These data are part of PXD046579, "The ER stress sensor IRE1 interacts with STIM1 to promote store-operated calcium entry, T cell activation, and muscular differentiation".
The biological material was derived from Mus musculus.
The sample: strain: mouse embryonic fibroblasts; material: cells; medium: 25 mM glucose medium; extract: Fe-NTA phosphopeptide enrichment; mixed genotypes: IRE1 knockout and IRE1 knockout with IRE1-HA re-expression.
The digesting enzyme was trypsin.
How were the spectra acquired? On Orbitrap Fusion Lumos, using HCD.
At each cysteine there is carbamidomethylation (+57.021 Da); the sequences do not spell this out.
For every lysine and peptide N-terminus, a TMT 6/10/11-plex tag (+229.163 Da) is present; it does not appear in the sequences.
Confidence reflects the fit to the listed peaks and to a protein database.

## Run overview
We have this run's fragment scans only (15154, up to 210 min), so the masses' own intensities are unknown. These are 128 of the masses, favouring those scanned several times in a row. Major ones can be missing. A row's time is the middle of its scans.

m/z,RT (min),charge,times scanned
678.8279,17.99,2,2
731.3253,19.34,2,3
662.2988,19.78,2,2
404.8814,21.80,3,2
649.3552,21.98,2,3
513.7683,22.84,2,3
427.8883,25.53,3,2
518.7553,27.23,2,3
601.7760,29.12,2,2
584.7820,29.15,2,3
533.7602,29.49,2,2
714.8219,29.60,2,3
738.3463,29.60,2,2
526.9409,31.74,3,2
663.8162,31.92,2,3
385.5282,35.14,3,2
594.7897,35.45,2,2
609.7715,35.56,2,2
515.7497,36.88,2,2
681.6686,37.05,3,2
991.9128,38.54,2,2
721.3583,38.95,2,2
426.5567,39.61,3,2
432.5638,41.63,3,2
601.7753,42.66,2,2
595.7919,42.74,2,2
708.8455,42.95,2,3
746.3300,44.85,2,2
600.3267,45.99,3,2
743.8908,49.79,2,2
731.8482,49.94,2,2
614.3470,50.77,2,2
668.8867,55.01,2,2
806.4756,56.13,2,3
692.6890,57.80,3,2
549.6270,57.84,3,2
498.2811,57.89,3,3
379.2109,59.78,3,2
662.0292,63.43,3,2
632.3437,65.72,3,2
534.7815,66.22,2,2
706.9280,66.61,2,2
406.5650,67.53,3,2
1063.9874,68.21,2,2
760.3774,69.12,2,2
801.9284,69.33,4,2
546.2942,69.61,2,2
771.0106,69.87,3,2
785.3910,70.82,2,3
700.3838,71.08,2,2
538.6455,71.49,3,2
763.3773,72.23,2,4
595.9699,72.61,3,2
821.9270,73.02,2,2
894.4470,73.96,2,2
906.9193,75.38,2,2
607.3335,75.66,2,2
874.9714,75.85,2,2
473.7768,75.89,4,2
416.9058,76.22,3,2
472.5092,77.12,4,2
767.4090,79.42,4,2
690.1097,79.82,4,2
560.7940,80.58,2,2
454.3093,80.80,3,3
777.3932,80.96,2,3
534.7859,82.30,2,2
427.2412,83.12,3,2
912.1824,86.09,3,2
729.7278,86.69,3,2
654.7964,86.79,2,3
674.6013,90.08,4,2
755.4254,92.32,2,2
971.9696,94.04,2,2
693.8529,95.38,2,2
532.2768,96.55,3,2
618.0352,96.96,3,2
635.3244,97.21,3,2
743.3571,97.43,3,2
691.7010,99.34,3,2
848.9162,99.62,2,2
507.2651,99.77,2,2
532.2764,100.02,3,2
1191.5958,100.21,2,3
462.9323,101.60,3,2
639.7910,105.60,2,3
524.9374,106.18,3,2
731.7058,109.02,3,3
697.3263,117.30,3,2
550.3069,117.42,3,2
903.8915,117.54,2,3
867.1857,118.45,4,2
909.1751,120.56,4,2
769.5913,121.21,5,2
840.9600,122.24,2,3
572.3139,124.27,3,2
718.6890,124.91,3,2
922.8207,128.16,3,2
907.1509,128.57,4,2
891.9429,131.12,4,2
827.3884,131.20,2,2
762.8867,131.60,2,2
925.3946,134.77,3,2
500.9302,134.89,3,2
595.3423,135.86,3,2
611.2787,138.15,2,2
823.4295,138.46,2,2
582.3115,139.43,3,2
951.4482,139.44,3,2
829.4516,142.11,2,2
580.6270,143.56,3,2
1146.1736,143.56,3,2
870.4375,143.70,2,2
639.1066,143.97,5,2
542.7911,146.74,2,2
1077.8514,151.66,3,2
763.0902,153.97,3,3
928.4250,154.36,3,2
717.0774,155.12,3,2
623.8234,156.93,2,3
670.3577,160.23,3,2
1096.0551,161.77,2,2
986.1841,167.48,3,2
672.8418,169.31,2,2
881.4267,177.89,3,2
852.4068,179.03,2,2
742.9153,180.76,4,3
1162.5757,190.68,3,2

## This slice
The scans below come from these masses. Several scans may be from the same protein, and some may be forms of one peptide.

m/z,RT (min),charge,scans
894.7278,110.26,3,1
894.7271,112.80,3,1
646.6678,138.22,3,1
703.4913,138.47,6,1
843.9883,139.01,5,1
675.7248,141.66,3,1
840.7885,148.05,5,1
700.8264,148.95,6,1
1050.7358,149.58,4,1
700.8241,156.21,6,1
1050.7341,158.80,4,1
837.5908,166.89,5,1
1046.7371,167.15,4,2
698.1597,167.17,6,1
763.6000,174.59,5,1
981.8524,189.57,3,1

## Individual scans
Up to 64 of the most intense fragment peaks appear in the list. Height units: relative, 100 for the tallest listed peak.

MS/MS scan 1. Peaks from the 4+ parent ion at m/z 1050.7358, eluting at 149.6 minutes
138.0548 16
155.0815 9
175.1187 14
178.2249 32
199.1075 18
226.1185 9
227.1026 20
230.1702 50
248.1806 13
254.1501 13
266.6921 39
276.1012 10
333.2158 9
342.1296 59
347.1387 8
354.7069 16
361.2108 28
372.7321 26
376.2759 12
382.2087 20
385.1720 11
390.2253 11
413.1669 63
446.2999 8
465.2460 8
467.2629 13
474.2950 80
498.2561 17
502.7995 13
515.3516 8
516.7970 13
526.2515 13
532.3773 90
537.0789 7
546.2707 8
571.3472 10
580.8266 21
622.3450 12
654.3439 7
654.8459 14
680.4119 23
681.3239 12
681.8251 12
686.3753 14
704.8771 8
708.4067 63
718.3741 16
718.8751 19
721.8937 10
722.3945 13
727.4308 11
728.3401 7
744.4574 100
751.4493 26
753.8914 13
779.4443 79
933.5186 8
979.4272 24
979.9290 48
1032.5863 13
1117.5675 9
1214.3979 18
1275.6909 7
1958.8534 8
First choice: MLPHAPGVQM(+15.99)QAIPEDAIPEES(+79.97)GDEDEEDPDKR (prob. 0.99)
Protein: Histone deacetylase 1 (Hdac1, O09106)
Interpreted peaks: {"744.4574": "y4", "532.3773": "y2", "474.2950": "b2", "779.4443": "b5", "708.4067": "b4", "413.1669": "internal PEDA", "342.1296": "internal PED", "230.1702": "whole tag", "979.9290": "y15-H3PO4^2 13C", "266.6921": "y2^2", "361.2108": "b1", "372.7321": "y4^2", "751.4493": "a5", "979.4272": "y15-H3PO4^2", "680.4119": "a4", "580.8266": "b9^2", "382.2087": "internal PGVQ", "227.1026": "internal PE", "718.8751": "b11^2 13C", "199.1075": "internal PE-CO", "354.7069": "b4^2", "718.3741": "b11^2", "175.1187": "y1", "1032.5863": "b8", "516.7970": "b8^2", "254.1501": "internal PGV", "467.2629": "b7^2", "753.8914": "b12^2", "526.2515": "internal PEDAI", "681.8251": "y9^2 13C", "681.3239": "y9^2", "390.2253": "b5^2", "727.4308": "y4-NH3", "571.3472": "b3", "276.1012": "internal QM(+15.99)", "226.1185": "internal APG", "1117.5675": "y7", "155.0815": "internal PG", "333.2158": "a1", "515.3516": "y2-NH3", "446.2999": "a2", "933.5186": "b7", "347.1387": "internal M(+15.99)QA", "654.3439": "b10^2"}

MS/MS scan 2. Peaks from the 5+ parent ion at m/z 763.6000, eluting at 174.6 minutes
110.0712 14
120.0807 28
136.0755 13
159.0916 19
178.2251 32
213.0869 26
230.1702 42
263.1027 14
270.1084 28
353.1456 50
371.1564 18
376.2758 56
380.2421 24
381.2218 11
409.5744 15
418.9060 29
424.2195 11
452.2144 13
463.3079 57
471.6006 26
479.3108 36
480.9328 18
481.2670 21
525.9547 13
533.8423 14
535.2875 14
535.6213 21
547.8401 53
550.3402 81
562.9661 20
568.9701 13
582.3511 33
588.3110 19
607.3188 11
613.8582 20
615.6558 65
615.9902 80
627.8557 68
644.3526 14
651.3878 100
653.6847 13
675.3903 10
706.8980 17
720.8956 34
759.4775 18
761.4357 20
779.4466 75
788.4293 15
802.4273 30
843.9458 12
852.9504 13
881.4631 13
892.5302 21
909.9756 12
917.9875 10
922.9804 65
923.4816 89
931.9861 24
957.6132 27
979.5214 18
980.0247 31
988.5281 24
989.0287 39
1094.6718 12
First choice: KGDVVHCWYTGTLPDGTVFDTNIQTSSK (prob. 0.99)
Protein: Peptidyl-prolyl cis-trans isomerase FKBP3 (Fkbp3, Q62446)
Interpreted peaks: {"651.3878": "y4", "923.4816": "b12-H2O^2 13C", "550.3402": "y3", "779.4466": "y5", "627.8557": "b7^2", "922.9804": "b12-H2O^2", "463.3079": "y2", "376.2758": "y1", "547.8401": "b6^2", "230.1702": "whole tag", "989.0287": "b13^2 13C", "479.3108": "b5^2", "720.8956": "b8^2", "980.0247": "b13-H2O^2 13C", "802.4273": "b9^2", "418.9060": "b7^3", "270.1084": "internal PDG", "120.0807": "immonium F", "957.6132": "b5", "213.0869": "internal PD", "380.2421": "b3^2", "988.5281": "b13^2", "931.9861": "b12^2", "481.2670": "b8^3 13C", "535.6213": "b9^3 13C", "892.5302": "y6", "761.4357": "y5-H2O", "159.0916": "immonium W", "480.9328": "b8^3", "759.4775": "b3", "371.1564": "internal PDGT", "979.5214": "b13-H2O^2", "110.0712": "immonium H", "535.2875": "b9^3", "263.1027": "internal FD", "852.9504": "b10^2", "881.4631": "b11^2", "136.0755": "immonium Y", "568.9701": "b10^3", "843.9458": "b10-H2O^2", "1094.6718": "b6", "381.2218": "y5-H2O^2"}

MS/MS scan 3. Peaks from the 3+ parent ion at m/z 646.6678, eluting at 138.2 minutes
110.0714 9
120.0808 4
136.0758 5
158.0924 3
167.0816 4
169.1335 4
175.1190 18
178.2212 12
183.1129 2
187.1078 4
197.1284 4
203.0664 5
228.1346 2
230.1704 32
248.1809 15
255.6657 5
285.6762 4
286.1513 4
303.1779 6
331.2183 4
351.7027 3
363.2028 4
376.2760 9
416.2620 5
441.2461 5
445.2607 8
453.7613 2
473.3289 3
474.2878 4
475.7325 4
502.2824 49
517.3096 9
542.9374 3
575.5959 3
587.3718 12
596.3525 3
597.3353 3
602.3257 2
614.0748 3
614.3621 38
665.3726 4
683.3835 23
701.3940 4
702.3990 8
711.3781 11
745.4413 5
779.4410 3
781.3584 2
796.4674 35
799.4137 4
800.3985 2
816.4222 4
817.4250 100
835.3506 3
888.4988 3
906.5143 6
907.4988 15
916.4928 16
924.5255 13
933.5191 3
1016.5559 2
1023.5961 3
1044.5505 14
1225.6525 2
First choice: TNGISDVQIS(+79.97)PTLQR (prob. 0.99)
Protein: Tyrosine-protein kinase JAK2 (Jak2, Q62120)
Interpreted peaks: {"817.4250": "b6", "502.2824": "b3", "614.3621": "y5", "796.4674": "y7-H3PO4", "230.1704": "whole tag", "683.3835": "y6-H3PO4", "175.1190": "y1", "916.4928": "b7", "1044.5505": "b8", "924.5255": "y8-H3PO4", "517.3096": "y4", "702.3990": "b5", "445.2607": "b2", "303.1779": "y2", "416.2620": "y3", "203.0664": "internal SD", "799.4137": "b6-H2O", "286.1513": "y2-NH3", "474.2878": "a3", "331.2183": "b1", "158.0924": "y1-NH3", "597.3353": "y5-NH3", "888.4988": "a7", "1023.5961": "y9-H3PO4", "596.3525": "y5-H2O", "228.1346": "internal VQ", "800.3985": "b6-NH3", "1225.6525": "y11-H3PO4", "781.3584": "y6", "1016.5559": "a8"}

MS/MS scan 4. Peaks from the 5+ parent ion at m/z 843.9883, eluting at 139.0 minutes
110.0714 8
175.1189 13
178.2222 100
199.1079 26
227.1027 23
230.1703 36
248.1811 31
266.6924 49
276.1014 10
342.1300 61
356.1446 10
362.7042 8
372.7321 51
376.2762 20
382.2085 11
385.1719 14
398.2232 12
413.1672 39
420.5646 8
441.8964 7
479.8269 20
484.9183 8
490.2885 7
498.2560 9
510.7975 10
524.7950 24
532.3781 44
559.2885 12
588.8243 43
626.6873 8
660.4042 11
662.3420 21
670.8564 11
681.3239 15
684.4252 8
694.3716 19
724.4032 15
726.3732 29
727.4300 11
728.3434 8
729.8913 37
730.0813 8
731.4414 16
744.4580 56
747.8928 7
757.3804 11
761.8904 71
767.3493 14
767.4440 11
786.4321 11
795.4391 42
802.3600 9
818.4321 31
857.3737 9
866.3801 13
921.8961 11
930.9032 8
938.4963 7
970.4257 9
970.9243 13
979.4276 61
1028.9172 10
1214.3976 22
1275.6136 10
Compared with scan 1, this peptide measures about 15.99 Da heavier. The peaks in common include that scan's y1, y2, y2^2, y4, y4^2 and y9^2. Moved by the same mass, divided by the ion's charge: scan 1's b2 to 490.2885, b4 to 724.4032, b4^2 to 362.7042, b5 to 795.4391, b5^2 to 398.2232.
First choice: M(+15.99)LPHAPGVQM(+15.99)QAIPEDAIPEES(+79.97)GDEDEEDPDKR (prob. 0.99)
Protein: Histone deacetylase 1 (Hdac1, O09106)
Interpreted peaks: {"761.8904": "b12^2", "342.1300": "internal PED", "979.4276": "y15-H3PO4^2", "744.4580": "y4", "372.7321": "y4^2", "266.6924": "y2^2", "532.3781": "y2", "588.8243": "b9^2", "795.4391": "b5", "413.1672": "internal PEDA", "230.1703": "whole tag", "818.4321": "b13^2", "726.3732": "b11^2", "199.1079": "internal PE-CO", "524.7950": "b8^2", "227.1027": "internal PE", "662.3420": "b10^2", "731.4414": "b5-CH4SO", "724.4032": "b4", "681.3239": "y9^2", "767.3493": "y11^2", "866.3801": "y13-H3PO4^2", "175.1189": "y1", "559.2885": "y7^2", "398.2232": "b5^2", "727.4300": "y4-NH3", "660.4042": "b4-CH4SO", "382.2085": "internal PGVQ", "767.4440": "a5", "276.1014": "internal QM(+15.99)", "356.1446": "internal PEE", "362.7042": "b4^2", "930.9032": "y14-H3PO4^2", "110.0714": "immonium H", "490.2885": "b2"}

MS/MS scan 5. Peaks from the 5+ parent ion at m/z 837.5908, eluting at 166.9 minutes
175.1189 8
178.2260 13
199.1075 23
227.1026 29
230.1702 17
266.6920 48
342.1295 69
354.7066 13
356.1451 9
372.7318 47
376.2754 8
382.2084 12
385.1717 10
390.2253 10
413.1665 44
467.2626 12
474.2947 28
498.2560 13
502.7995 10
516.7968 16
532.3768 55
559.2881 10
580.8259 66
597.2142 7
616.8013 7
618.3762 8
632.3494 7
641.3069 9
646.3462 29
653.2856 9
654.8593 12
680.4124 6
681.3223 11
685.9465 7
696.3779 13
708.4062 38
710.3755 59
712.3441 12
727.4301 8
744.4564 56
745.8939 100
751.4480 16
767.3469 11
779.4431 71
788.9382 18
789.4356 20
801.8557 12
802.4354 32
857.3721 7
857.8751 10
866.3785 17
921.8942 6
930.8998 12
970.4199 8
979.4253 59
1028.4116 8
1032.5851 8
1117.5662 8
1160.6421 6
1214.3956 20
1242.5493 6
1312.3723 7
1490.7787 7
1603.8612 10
Against scan 1, this peptide measures about 16.00 Da lighter. The peaks in common include that scan's b9^2, y1, y2, y2^2, y4, y4^2, y7 and y9^2. Shifted by that mass, divided by the ion's charge: scan 1's b10^2 to 646.3462, b11^2 to 710.3755, b12^2 to 745.8939.
First choice: MLPHAPGVQMQAIPEDAIPEES(+79.97)GDEDEEDPDKR (prob. 0.99)
Protein: Histone deacetylase 1 (Hdac1, O09106)
Interpreted peaks: {"745.8939": "b12^2", "779.4431": "b5", "342.1295": "internal PED", "580.8259": "b9^2", "710.3755": "b11^2", "979.4253": "y15-H3PO4^2", "744.4564": "y4", "532.3768": "y2", "266.6920": "y2^2", "372.7318": "y4^2", "413.1665": "internal PEDA", "708.4062": "b4", "802.4354": "b13^2", "646.3462": "b10^2", "227.1026": "internal PE", "474.2947": "b2", "199.1075": "internal PE-CO", "230.1702": "whole tag", "866.3785": "y13-H3PO4^2", "751.4480": "a5", "516.7968": "b8^2", "354.7066": "b4^2", "801.8557": "y12-H3PO4^2", "930.8998": "y14-H3PO4^2", "382.2084": "internal PGVQ", "467.2626": "b7^2", "681.3223": "y9^2", "767.3469": "y11^2", "559.2881": "y7^2", "1603.8612": "b13", "390.2253": "b5^2", "641.3069": "internal PGVQMQ", "356.1451": "internal PEE", "1028.4116": "y15^2", "1032.5851": "b8", "175.1189": "y1", "1117.5662": "y7", "727.4301": "y4-NH3", "685.9465": "y15^3", "1490.7787": "b12", "616.8013": "y8^2", "680.4124": "a4", "1160.6421": "b9"}

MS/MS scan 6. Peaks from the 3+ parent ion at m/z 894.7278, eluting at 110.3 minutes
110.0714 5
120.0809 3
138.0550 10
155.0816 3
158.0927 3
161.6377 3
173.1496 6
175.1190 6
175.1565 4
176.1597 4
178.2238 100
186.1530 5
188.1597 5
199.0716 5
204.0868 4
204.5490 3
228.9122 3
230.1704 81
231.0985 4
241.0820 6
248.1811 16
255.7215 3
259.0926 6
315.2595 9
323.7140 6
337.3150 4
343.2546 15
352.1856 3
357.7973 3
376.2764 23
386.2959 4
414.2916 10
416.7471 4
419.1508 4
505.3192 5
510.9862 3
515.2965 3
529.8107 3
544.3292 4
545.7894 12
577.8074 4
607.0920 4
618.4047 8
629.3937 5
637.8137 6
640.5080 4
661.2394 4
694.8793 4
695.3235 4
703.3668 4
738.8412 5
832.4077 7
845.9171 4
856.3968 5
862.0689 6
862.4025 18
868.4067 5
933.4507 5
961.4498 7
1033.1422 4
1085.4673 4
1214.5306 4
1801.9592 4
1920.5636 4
First choice: IACEEEFSDS(+79.97)DEEGEGGRK (prob. 0.98)
Protein: Histone deacetylase 1 (Hdac1, O09106)
Interpreted peaks: {"230.1704": "whole tag", "376.2764": "y1", "343.2546": "b1", "545.7894": "y8^2", "414.2916": "b2", "315.2595": "a1", "832.4077": "b5", "961.4498": "b6", "323.7140": "y4^2", "862.0689": "parent-H3PO4^3", "637.8137": "y10-H3PO4^2", "738.8412": "y12-H3PO4^2", "933.4507": "a6", "629.3937": "y4-NH3", "386.2959": "a2", "416.7471": "y6^2", "703.3668": "b4", "695.3235": "y11-H3PO4^2", "120.0809": "immonium F"}

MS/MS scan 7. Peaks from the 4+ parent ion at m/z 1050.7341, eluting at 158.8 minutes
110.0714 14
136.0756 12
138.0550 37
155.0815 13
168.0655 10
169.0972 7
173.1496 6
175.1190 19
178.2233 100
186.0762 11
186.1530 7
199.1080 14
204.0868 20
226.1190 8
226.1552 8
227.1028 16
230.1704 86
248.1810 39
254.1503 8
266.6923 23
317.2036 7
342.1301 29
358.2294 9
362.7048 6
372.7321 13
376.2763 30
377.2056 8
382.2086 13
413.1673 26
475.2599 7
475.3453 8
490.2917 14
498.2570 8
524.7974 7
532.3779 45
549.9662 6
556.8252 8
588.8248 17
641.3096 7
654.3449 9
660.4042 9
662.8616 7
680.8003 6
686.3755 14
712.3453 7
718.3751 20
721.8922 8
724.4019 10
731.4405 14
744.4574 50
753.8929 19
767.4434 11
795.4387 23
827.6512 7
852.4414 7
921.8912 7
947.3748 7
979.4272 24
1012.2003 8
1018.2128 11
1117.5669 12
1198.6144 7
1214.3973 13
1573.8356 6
The same precursor as scan 1, but 9 min later. A modification may sit on another residue here, which would move the fragments between the two sites. Shared peaks include scan 1's b11^2, b12^2, y1, y2, y2^2, y4, y4^2 and y7.
First choice: M(+15.99)LPHAPGVQMQAIPEDAIPEES(+79.97)GDEDEEDPDKR (prob. 0.90)
Protein: Histone deacetylase 1 (Hdac1, O09106)
Interpreted peaks: {"230.1704": "whole tag", "744.4574": "y4", "532.3779": "y2", "342.1301": "internal PED", "413.1673": "internal PEDA", "979.4272": "y15-H3PO4^2", "266.6923": "y2^2", "795.4387": "b5", "718.3751": "b11^2", "175.1190": "y1", "753.8929": "b12^2", "588.8248": "b9^2", "490.2917": "b2", "731.4405": "b5-CH4SO", "110.0714": "immonium H", "382.2086": "internal PGVQ", "372.7321": "y4^2", "1117.5669": "y7", "767.4434": "a5", "724.4019": "b4", "660.4042": "b4-CH4SO", "654.3449": "b10^2", "377.2056": "b1", "226.1190": "internal APG", "254.1503": "internal PGV", "524.7974": "b8^2", "475.2599": "b7^2", "641.3096": "internal PGVQMQ", "362.7048": "b4^2"}

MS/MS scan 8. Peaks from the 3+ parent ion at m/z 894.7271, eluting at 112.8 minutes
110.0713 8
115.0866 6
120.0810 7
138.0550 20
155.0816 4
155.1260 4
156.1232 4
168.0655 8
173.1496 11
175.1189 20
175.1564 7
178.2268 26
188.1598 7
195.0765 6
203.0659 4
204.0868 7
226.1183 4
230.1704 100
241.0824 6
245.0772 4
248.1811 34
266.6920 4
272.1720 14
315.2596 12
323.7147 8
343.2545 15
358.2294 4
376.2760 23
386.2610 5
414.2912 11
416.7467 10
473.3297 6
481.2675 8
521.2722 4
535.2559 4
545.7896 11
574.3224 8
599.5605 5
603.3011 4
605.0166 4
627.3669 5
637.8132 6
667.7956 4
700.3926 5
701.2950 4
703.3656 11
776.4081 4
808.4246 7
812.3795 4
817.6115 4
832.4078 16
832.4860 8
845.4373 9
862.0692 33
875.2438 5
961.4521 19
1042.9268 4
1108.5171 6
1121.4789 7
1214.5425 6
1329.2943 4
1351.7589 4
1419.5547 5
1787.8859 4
Same precursor as scan 6, but 3 min later. The peaks in common include scan 6's b2, b4, b5, b6, y1, y4^2, y6^2 and y8^2.
First choice: IACEEEFSDS(+79.97)DEEGEGGRK (prob. 0.90); alternatively IACEEEFS(+79.97)DSDEEGEGGRK (prob. 0.05)
The peaks do not settle the modification site.
Protein: Histone deacetylase 1 (Hdac1, O09106)
Interpreted peaks (best match): {"230.1704": "whole tag", "862.0692": "parent-H3PO4^3", "376.2760": "y1", "961.4521": "b6", "832.4078": "b5", "343.2545": "b1", "315.2596": "a1", "545.7896": "y8^2", "703.3656": "b4", "414.2912": "b2", "416.7467": "y6^2", "481.2675": "y7^2", "323.7147": "y4^2", "574.3224": "b3", "832.4860": "y6", "120.0810": "immonium F", "1121.4789": "y18-H3PO4^2", "637.8132": "y10-H3PO4^2", "1108.5171": "b7", "812.3795": "y13-H3PO4^2", "603.3011": "y9^2", "266.6920": "y2^2"}

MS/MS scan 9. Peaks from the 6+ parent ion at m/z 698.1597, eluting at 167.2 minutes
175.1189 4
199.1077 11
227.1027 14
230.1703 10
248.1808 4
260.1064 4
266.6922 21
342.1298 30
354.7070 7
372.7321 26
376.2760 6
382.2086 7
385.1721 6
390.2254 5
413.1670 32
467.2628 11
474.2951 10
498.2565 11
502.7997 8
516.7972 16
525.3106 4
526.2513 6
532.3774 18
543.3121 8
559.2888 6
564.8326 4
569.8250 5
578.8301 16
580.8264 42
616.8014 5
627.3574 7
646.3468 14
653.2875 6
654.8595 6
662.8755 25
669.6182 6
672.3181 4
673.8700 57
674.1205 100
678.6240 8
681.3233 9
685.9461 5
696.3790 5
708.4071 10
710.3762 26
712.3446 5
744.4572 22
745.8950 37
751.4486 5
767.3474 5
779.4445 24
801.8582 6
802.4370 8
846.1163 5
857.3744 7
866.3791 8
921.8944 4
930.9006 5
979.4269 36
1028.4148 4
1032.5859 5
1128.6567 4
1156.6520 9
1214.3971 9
The same neutral mass as scan 5, in a different charge state and at about the same time. The peaks in common include scan 5's y4, y4^2, y7^2, y8^2, y9^2, y11^2, y15^2 and y15^3.
First choice: MLPHAPGVQMQAIPEDAIPEES(+79.97)GDEDEEDPDKR (prob. 0.99)
Protein: Histone deacetylase 1 (Hdac1, O09106)
Interpreted peaks: {"580.8264": "b9^2", "745.8950": "b12^2", "979.4269": "y15-H3PO4^2", "413.1670": "internal PEDA", "342.1298": "internal PED", "710.3762": "b11^2", "372.7321": "y4^2", "779.4445": "b5", "744.4572": "y4", "266.6922": "y2^2", "532.3774": "y2", "516.7972": "b8^2", "227.1027": "internal PE", "646.3468": "b10^2", "199.1077": "internal PE-CO", "467.2628": "b7^2", "230.1703": "whole tag", "474.2951": "b2", "708.4071": "b4", "681.3233": "y9^2", "802.4370": "b13^2", "866.3791": "y13-H3PO4^2", "354.7070": "b4^2", "382.2086": "internal PGVQ", "559.2888": "y7^2", "526.2513": "internal PEDAI", "801.8582": "y12-H3PO4^2", "751.4486": "a5", "767.3474": "y11^2", "685.9461": "y15^3", "616.8014": "y8^2", "930.9006": "y14-H3PO4^2", "1032.5859": "b8", "390.2254": "b5^2", "1028.4148": "y15^2", "260.1064": "internal QM", "175.1189": "y1", "672.3181": "y9-H2O^2"}

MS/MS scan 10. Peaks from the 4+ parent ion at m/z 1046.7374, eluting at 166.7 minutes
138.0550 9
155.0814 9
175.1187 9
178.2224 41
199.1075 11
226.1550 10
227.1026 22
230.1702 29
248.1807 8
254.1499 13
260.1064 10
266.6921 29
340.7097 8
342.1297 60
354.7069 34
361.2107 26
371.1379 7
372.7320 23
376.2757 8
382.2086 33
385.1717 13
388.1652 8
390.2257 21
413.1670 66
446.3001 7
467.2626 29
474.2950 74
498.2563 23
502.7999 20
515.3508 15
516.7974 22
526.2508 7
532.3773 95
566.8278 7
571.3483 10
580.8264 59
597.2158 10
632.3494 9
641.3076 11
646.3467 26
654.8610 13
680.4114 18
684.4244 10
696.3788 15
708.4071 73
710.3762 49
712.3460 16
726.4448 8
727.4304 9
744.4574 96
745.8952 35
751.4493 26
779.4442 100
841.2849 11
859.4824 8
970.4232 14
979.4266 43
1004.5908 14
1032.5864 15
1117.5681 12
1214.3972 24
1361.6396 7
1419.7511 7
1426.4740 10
The same neutral mass as scan 5, at another charge and at about the same time. Recurring here: that scan's b11^2, b12^2, y1, y2, y2^2, y4, y4^2 and y7.
First choice: MLPHAPGVQMQAIPEDAIPEES(+79.97)GDEDEEDPDKR (prob. 0.99)
Protein: Histone deacetylase 1 (Hdac1, O09106)
Interpreted peaks: {"779.4442": "b5", "744.4574": "y4", "532.3773": "y2", "474.2950": "b2", "708.4071": "b4", "413.1670": "internal PEDA", "342.1297": "internal PED", "580.8264": "b9^2", "710.3762": "b11^2", "979.4266": "y15-H3PO4^2", "745.8952": "b12^2", "354.7069": "b4^2", "382.2086": "internal PGVQ", "266.6921": "y2^2", "467.2626": "b7^2", "230.1702": "whole tag", "361.2107": "b1", "751.4493": "a5", "646.3467": "b10^2", "372.7320": "y4^2", "516.7974": "b8^2", "227.1026": "internal PE", "390.2257": "b5^2", "680.4114": "a4", "1032.5864": "b8", "515.3508": "y2-NH3", "1004.5908": "a8", "254.1499": "internal PGV", "1117.5681": "y7", "641.3076": "internal PGVQMQ", "199.1075": "internal PE-CO", "260.1064": "internal QM", "571.3483": "b3", "175.1187": "y1", "155.0814": "internal PG", "727.4304": "y4-NH3", "726.4448": "y4-H2O", "859.4824": "y5", "388.1652": "internal QMQ", "526.2508": "internal PEDAI", "1361.6396": "y9", "446.3001": "a2", "1419.7511": "b11"}

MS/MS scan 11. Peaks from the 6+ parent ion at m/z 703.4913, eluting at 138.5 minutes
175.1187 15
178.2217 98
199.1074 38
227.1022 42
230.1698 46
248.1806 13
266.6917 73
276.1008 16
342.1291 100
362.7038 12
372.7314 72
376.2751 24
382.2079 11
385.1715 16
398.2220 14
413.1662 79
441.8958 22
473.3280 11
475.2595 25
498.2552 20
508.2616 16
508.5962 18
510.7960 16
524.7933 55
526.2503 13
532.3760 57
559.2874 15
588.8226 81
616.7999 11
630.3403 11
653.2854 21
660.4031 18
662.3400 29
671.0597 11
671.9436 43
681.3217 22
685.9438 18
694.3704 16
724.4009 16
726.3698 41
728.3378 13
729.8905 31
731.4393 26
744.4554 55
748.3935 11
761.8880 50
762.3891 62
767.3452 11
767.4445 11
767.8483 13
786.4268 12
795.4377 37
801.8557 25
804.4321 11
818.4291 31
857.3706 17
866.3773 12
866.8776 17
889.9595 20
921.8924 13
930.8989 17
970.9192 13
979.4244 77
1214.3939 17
The same neutral mass as scan 4, at another charge. Shared peaks include scan 4's y1, y2, y2^2, y4, y4^2, y7^2, y9^2 and y11^2.
First choice: M(+15.99)LPHAPGVQM(+15.99)QAIPEDAIPEES(+79.97)GDEDEEDPDKR (prob. 0.99)
Protein: Histone deacetylase 1 (Hdac1, O09106)
Interpreted peaks: {"342.1291": "internal PED", "588.8226": "b9^2", "413.1662": "internal PEDA", "979.4244": "y15-H3PO4^2", "266.6917": "y2^2", "372.7314": "y4^2", "762.3891": "b12^2 13C", "532.3760": "y2", "744.4554": "y4", "524.7933": "b8^2", "761.8880": "b12^2", "230.1698": "whole tag", "227.1022": "internal PE", "726.3698": "b11^2", "199.1074": "internal PE-CO", "795.4377": "b5", "818.4291": "b13^2", "662.3400": "b10^2", "731.4393": "b5-CH4SO", "801.8557": "y12-H3PO4^2", "475.2595": "b7^2", "681.3217": "y9^2", "660.4031": "b4-CH4SO", "685.9438": "y15^3", "930.8989": "y14-H3PO4^2", "866.8776": "y13-H3PO4^2 13C", "724.4009": "b4", "276.1008": "internal QM(+15.99)", "175.1187": "y1", "559.2874": "y7^2", "398.2220": "b5^2", "526.2503": "internal PEDAI", "767.8483": "y11^2 13C", "866.3773": "y13-H3PO4^2", "362.7038": "b4^2", "616.7999": "y8^2", "767.3452": "y11^2", "382.2079": "internal PGVQ", "767.4445": "a5"}

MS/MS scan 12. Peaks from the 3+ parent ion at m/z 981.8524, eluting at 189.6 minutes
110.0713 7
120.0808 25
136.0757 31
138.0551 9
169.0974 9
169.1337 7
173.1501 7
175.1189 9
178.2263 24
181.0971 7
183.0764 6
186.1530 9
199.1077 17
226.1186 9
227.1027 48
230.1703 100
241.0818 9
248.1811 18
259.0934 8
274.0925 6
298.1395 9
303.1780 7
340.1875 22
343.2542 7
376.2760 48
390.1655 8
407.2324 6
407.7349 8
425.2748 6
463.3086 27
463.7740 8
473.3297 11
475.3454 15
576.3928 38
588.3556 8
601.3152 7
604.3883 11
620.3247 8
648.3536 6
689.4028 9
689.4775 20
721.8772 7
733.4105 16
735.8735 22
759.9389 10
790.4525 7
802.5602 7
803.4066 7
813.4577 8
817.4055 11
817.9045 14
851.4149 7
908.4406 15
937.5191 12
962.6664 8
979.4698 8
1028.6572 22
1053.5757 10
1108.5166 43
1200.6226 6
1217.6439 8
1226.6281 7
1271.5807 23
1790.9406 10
First choice: GRTWT(+79.97)LCGTPEYLAPEIILSK (prob. 0.75); alternatively GRT(+79.97)WTLCGTPEYLAPEIILSK (prob. 0.20)
The peaks do not settle the modification site.
Protein: cAMP-dependent protein kinase catalytic subunit alpha (Prkaca, P05132) (or a close relative)
Interpreted peaks (best match): {"230.1703": "whole tag", "376.2760": "y1", "576.3928": "y3", "136.0757": "immonium Y", "463.3086": "y2", "1028.6572": "y7", "735.8735": "b11-H3PO4^2", "340.1875": "internal PEI", "689.4775": "y4", "817.9045": "b12-H3PO4^2 13C", "817.4055": "b12-H3PO4^2", "298.1395": "internal APE", "390.1655": "internal PEY", "813.4577": "b5-H3PO4", "463.7740": "b6-H3PO4^2", "802.5602": "y5", "1200.6226": "y18^2", "407.2324": "b5-H3PO4^2"}

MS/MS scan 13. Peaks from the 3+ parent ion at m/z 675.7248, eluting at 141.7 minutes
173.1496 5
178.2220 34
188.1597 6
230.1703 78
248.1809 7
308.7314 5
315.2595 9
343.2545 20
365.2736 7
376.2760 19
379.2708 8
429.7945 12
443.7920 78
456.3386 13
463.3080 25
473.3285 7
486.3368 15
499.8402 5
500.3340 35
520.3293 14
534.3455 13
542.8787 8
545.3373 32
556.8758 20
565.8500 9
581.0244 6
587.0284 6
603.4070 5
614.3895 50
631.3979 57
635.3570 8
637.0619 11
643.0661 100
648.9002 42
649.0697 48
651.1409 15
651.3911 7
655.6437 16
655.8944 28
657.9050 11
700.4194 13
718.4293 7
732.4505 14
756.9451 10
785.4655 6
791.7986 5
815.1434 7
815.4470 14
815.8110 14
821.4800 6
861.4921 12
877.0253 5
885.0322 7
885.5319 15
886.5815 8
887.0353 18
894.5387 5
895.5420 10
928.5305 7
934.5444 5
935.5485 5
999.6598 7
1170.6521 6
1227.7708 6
First choice: GKIEILDS(+79.97)PASK (prob. 0.99)
Protein: NOP protein chaperone 1 (Nopchap1, Q9CX66)
Interpreted peaks: {"643.0661": "parent-H3PO4^3", "443.7920": "b4^2", "230.1703": "whole tag", "631.3979": "y4", "614.3895": "b7^2", "648.9002": "b8-H3PO4^2", "500.3340": "b5^2", "463.3080": "y2", "556.8758": "b6^2", "376.2760": "y1", "815.4470": "y6-H3PO4", "534.3455": "y3", "700.4194": "y5-H3PO4", "379.2708": "b3^2", "886.5815": "b4", "928.5305": "y7-H3PO4", "999.6598": "b5", "1170.6521": "y9-H3PO4", "1227.7708": "b7"}

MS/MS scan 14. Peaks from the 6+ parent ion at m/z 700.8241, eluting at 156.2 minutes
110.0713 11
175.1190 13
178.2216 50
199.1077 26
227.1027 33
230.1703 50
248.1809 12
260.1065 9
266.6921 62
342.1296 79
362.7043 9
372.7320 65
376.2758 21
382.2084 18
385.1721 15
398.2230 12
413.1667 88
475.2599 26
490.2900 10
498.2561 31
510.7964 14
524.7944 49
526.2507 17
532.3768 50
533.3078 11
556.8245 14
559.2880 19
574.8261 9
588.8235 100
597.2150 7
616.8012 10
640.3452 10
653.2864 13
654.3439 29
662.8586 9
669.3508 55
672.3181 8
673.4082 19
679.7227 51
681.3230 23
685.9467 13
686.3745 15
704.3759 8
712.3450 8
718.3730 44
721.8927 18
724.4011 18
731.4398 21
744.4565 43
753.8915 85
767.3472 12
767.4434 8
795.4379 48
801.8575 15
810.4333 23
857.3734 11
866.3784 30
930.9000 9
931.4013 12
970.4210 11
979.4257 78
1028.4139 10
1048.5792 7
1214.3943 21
Same neutral mass as scan 7, in a different charge state, but 3 min earlier. The peaks in common include scan 7's b10^2, b11^2, b12^2, y1, y2, y2^2, y4 and y4^2.
First choice: M(+15.99)LPHAPGVQMQAIPEDAIPEES(+79.97)GDEDEEDPDKR (prob. 0.99)
Protein: Histone deacetylase 1 (Hdac1, O09106)
Interpreted peaks: {"588.8235": "b9^2", "413.1667": "internal PEDA", "753.8915": "b12^2", "342.1296": "internal PED", "979.4257": "y15-H3PO4^2", "372.7320": "y4^2", "266.6921": "y2^2", "230.1703": "whole tag", "532.3768": "y2", "524.7944": "b8^2", "795.4379": "b5", "718.3730": "b11^2", "744.4565": "y4", "227.1027": "internal PE", "866.3784": "y13-H3PO4^2", "654.3439": "b10^2", "199.1077": "internal PE-CO", "475.2599": "b7^2", "681.3230": "y9^2", "810.4333": "b13^2", "731.4398": "b5-CH4SO", "559.2880": "y7^2", "382.2084": "internal PGVQ", "724.4011": "b4", "526.2507": "internal PEDAI", "801.8575": "y12-H3PO4^2", "175.1190": "y1", "685.9467": "y15^3", "767.3472": "y11^2", "931.4013": "y14-H3PO4^2 13C", "398.2230": "b5^2", "110.0713": "immonium H", "616.8012": "y8^2", "1028.4139": "y15^2", "490.2900": "b2", "930.9000": "y14-H3PO4^2", "362.7043": "b4^2", "260.1065": "internal QM", "767.4434": "a5", "672.3181": "y9-H2O^2", "1048.5792": "b8"}

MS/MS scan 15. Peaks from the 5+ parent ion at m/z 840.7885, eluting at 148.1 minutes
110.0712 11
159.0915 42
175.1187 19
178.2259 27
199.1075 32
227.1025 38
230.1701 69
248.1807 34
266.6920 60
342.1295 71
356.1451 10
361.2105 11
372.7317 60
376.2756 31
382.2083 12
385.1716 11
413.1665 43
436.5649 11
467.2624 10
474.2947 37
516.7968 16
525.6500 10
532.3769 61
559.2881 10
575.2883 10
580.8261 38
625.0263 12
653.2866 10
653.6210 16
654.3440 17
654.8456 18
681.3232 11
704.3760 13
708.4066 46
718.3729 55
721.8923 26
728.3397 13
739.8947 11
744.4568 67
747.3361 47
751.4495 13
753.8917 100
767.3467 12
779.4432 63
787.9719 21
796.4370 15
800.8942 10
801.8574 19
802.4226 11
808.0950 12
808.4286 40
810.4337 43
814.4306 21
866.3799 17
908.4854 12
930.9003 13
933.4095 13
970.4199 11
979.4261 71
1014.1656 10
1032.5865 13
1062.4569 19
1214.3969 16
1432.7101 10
Same neutral mass as scan 7, at another charge, but 11 min earlier. A modification may sit on another residue here, which would move the fragments between the two sites. The peaks in common include that scan's b10^2, b11^2, b12^2, y1, y2, y2^2, y4 and y4^2.
First choice: MLPHAPGVQM(+15.99)QAIPEDAIPEES(+79.97)GDEDEEDPDKR (prob. 0.99)
Protein: Histone deacetylase 1 (Hdac1, O09106)
Interpreted peaks: {"753.8917": "b12^2", "342.1295": "internal PED", "979.4261": "y15-H3PO4^2", "230.1701": "whole tag", "744.4568": "y4", "779.4432": "b5", "532.3769": "y2", "266.6920": "y2^2", "372.7317": "y4^2", "718.3729": "b11^2", "708.4066": "b4", "413.1665": "internal PEDA", "810.4337": "b13^2", "580.8261": "b9^2", "227.1025": "internal PE", "474.2947": "b2", "199.1075": "internal PE-CO", "175.1187": "y1", "801.8574": "y12-H3PO4^2", "654.8456": "b10^2 13C", "866.3799": "y13-H3PO4^2", "654.3440": "b10^2", "516.7968": "b8^2", "751.4495": "a5", "930.9003": "y14-H3PO4^2", "1032.5865": "b8", "767.3467": "y11^2", "382.2083": "internal PGVQ", "110.0712": "immonium H", "361.2105": "b1", "681.3232": "y9^2", "356.1451": "internal PEE", "467.2624": "b7^2", "559.2881": "y7^2"}

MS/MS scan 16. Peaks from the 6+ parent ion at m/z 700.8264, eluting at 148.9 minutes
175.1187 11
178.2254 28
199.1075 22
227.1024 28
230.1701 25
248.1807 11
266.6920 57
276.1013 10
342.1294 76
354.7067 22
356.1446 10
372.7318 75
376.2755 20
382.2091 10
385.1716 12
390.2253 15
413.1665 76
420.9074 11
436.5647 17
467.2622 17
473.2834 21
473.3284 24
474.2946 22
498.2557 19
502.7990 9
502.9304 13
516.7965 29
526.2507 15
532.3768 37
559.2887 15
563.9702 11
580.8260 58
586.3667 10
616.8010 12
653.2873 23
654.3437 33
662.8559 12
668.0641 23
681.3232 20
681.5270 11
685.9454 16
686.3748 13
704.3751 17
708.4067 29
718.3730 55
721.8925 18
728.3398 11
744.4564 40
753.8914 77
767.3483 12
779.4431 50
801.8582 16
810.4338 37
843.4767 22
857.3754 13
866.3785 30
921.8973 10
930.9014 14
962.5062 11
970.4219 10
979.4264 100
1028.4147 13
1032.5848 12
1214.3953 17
Same neutral mass as scan 1, in a different charge state. Shared peaks include scan 1's b11^2, b12^2, y1, y2, y2^2, y4, y4^2 and y9^2.
First choice: MLPHAPGVQM(+15.99)QAIPEDAIPEES(+79.97)GDEDEEDPDKR (prob. 0.99)
Protein: Histone deacetylase 1 (Hdac1, O09106)
Interpreted peaks: {"979.4264": "y15-H3PO4^2", "753.8914": "b12^2", "413.1665": "internal PEDA", "342.1294": "internal PED", "372.7318": "y4^2", "580.8260": "b9^2", "266.6920": "y2^2", "718.3730": "b11^2", "779.4431": "b5", "744.4564": "y4", "532.3768": "y2", "810.4338": "b13^2", "654.3437": "b10^2", "866.3785": "y13-H3PO4^2", "708.4067": "b4", "516.7965": "b8^2", "227.1024": "internal PE", "230.1701": "whole tag", "199.1075": "internal PE-CO", "354.7067": "b4^2", "474.2946": "b2", "681.3232": "y9^2", "467.2622": "b7^2", "685.9454": "y15^3", "801.8582": "y12-H3PO4^2", "390.2253": "b5^2", "559.2887": "y7^2", "526.2507": "internal PEDAI", "930.9014": "y14-H3PO4^2", "1028.4147": "y15^2", "767.3483": "y11^2", "616.8010": "y8^2", "1032.5848": "b8", "175.1187": "y1", "382.2091": "internal PGVQ", "276.1013": "internal QM(+15.99)", "356.1446": "internal PEE"}

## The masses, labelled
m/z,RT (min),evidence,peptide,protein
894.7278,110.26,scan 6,IACEEEFSDS(+79.97)DEEGEGGRK,Hdac1
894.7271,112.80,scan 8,IACEEEFSDS(+79.97)DEEGEGGRK (site uncertain),Hdac1
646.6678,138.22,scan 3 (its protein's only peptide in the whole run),TNGISDVQIS(+79.97)PTLQR,Jak2 (rests on one peptide)
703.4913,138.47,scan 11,M(+15.99)LPHAPGVQM(+15.99)QAIPEDAIPEES(+79.97)GDEDEEDPDKR,Hdac1
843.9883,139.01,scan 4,M(+15.99)LPHAPGVQM(+15.99)QAIPEDAIPEES(+79.97)GDEDEEDPDKR,Hdac1
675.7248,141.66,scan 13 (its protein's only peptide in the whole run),GKIEILDS(+79.97)PASK,Nopchap1 (rests on one peptide)
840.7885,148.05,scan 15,MLPHAPGVQM(+15.99)QAIPEDAIPEES(+79.97)GDEDEEDPDKR,Hdac1
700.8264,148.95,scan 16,MLPHAPGVQM(+15.99)QAIPEDAIPEES(+79.97)GDEDEEDPDKR,Hdac1
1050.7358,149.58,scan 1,MLPHAPGVQM(+15.99)QAIPEDAIPEES(+79.97)GDEDEEDPDKR,Hdac1
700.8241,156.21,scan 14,M(+15.99)LPHAPGVQMQAIPEDAIPEES(+79.97)GDEDEEDPDKR,Hdac1
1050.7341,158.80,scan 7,M(+15.99)LPHAPGVQMQAIPEDAIPEES(+79.97)GDEDEEDPDKR,Hdac1
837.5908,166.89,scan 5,MLPHAPGVQMQAIPEDAIPEES(+79.97)GDEDEEDPDKR,Hdac1
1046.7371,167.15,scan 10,MLPHAPGVQMQAIPEDAIPEES(+79.97)GDEDEEDPDKR,Hdac1
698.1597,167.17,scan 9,MLPHAPGVQMQAIPEDAIPEES(+79.97)GDEDEEDPDKR,Hdac1
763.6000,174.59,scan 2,KGDVVHCWYTGTLPDGTVFDTNIQTSSK,Fkbp3
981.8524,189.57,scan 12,GRTWT(+79.97)LCGTPEYLAPEIILSK (site uncertain),Prkaca (or a close relative)

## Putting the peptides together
- Scans 1, 4, 5, 6, 7, 8, 9, 10, 11, 14, 15 and 16: 2 peptides of Histone deacetylase 1 (Hdac1, O09106). These scans cover residues 372-404 and 414-432 of its 482 residues.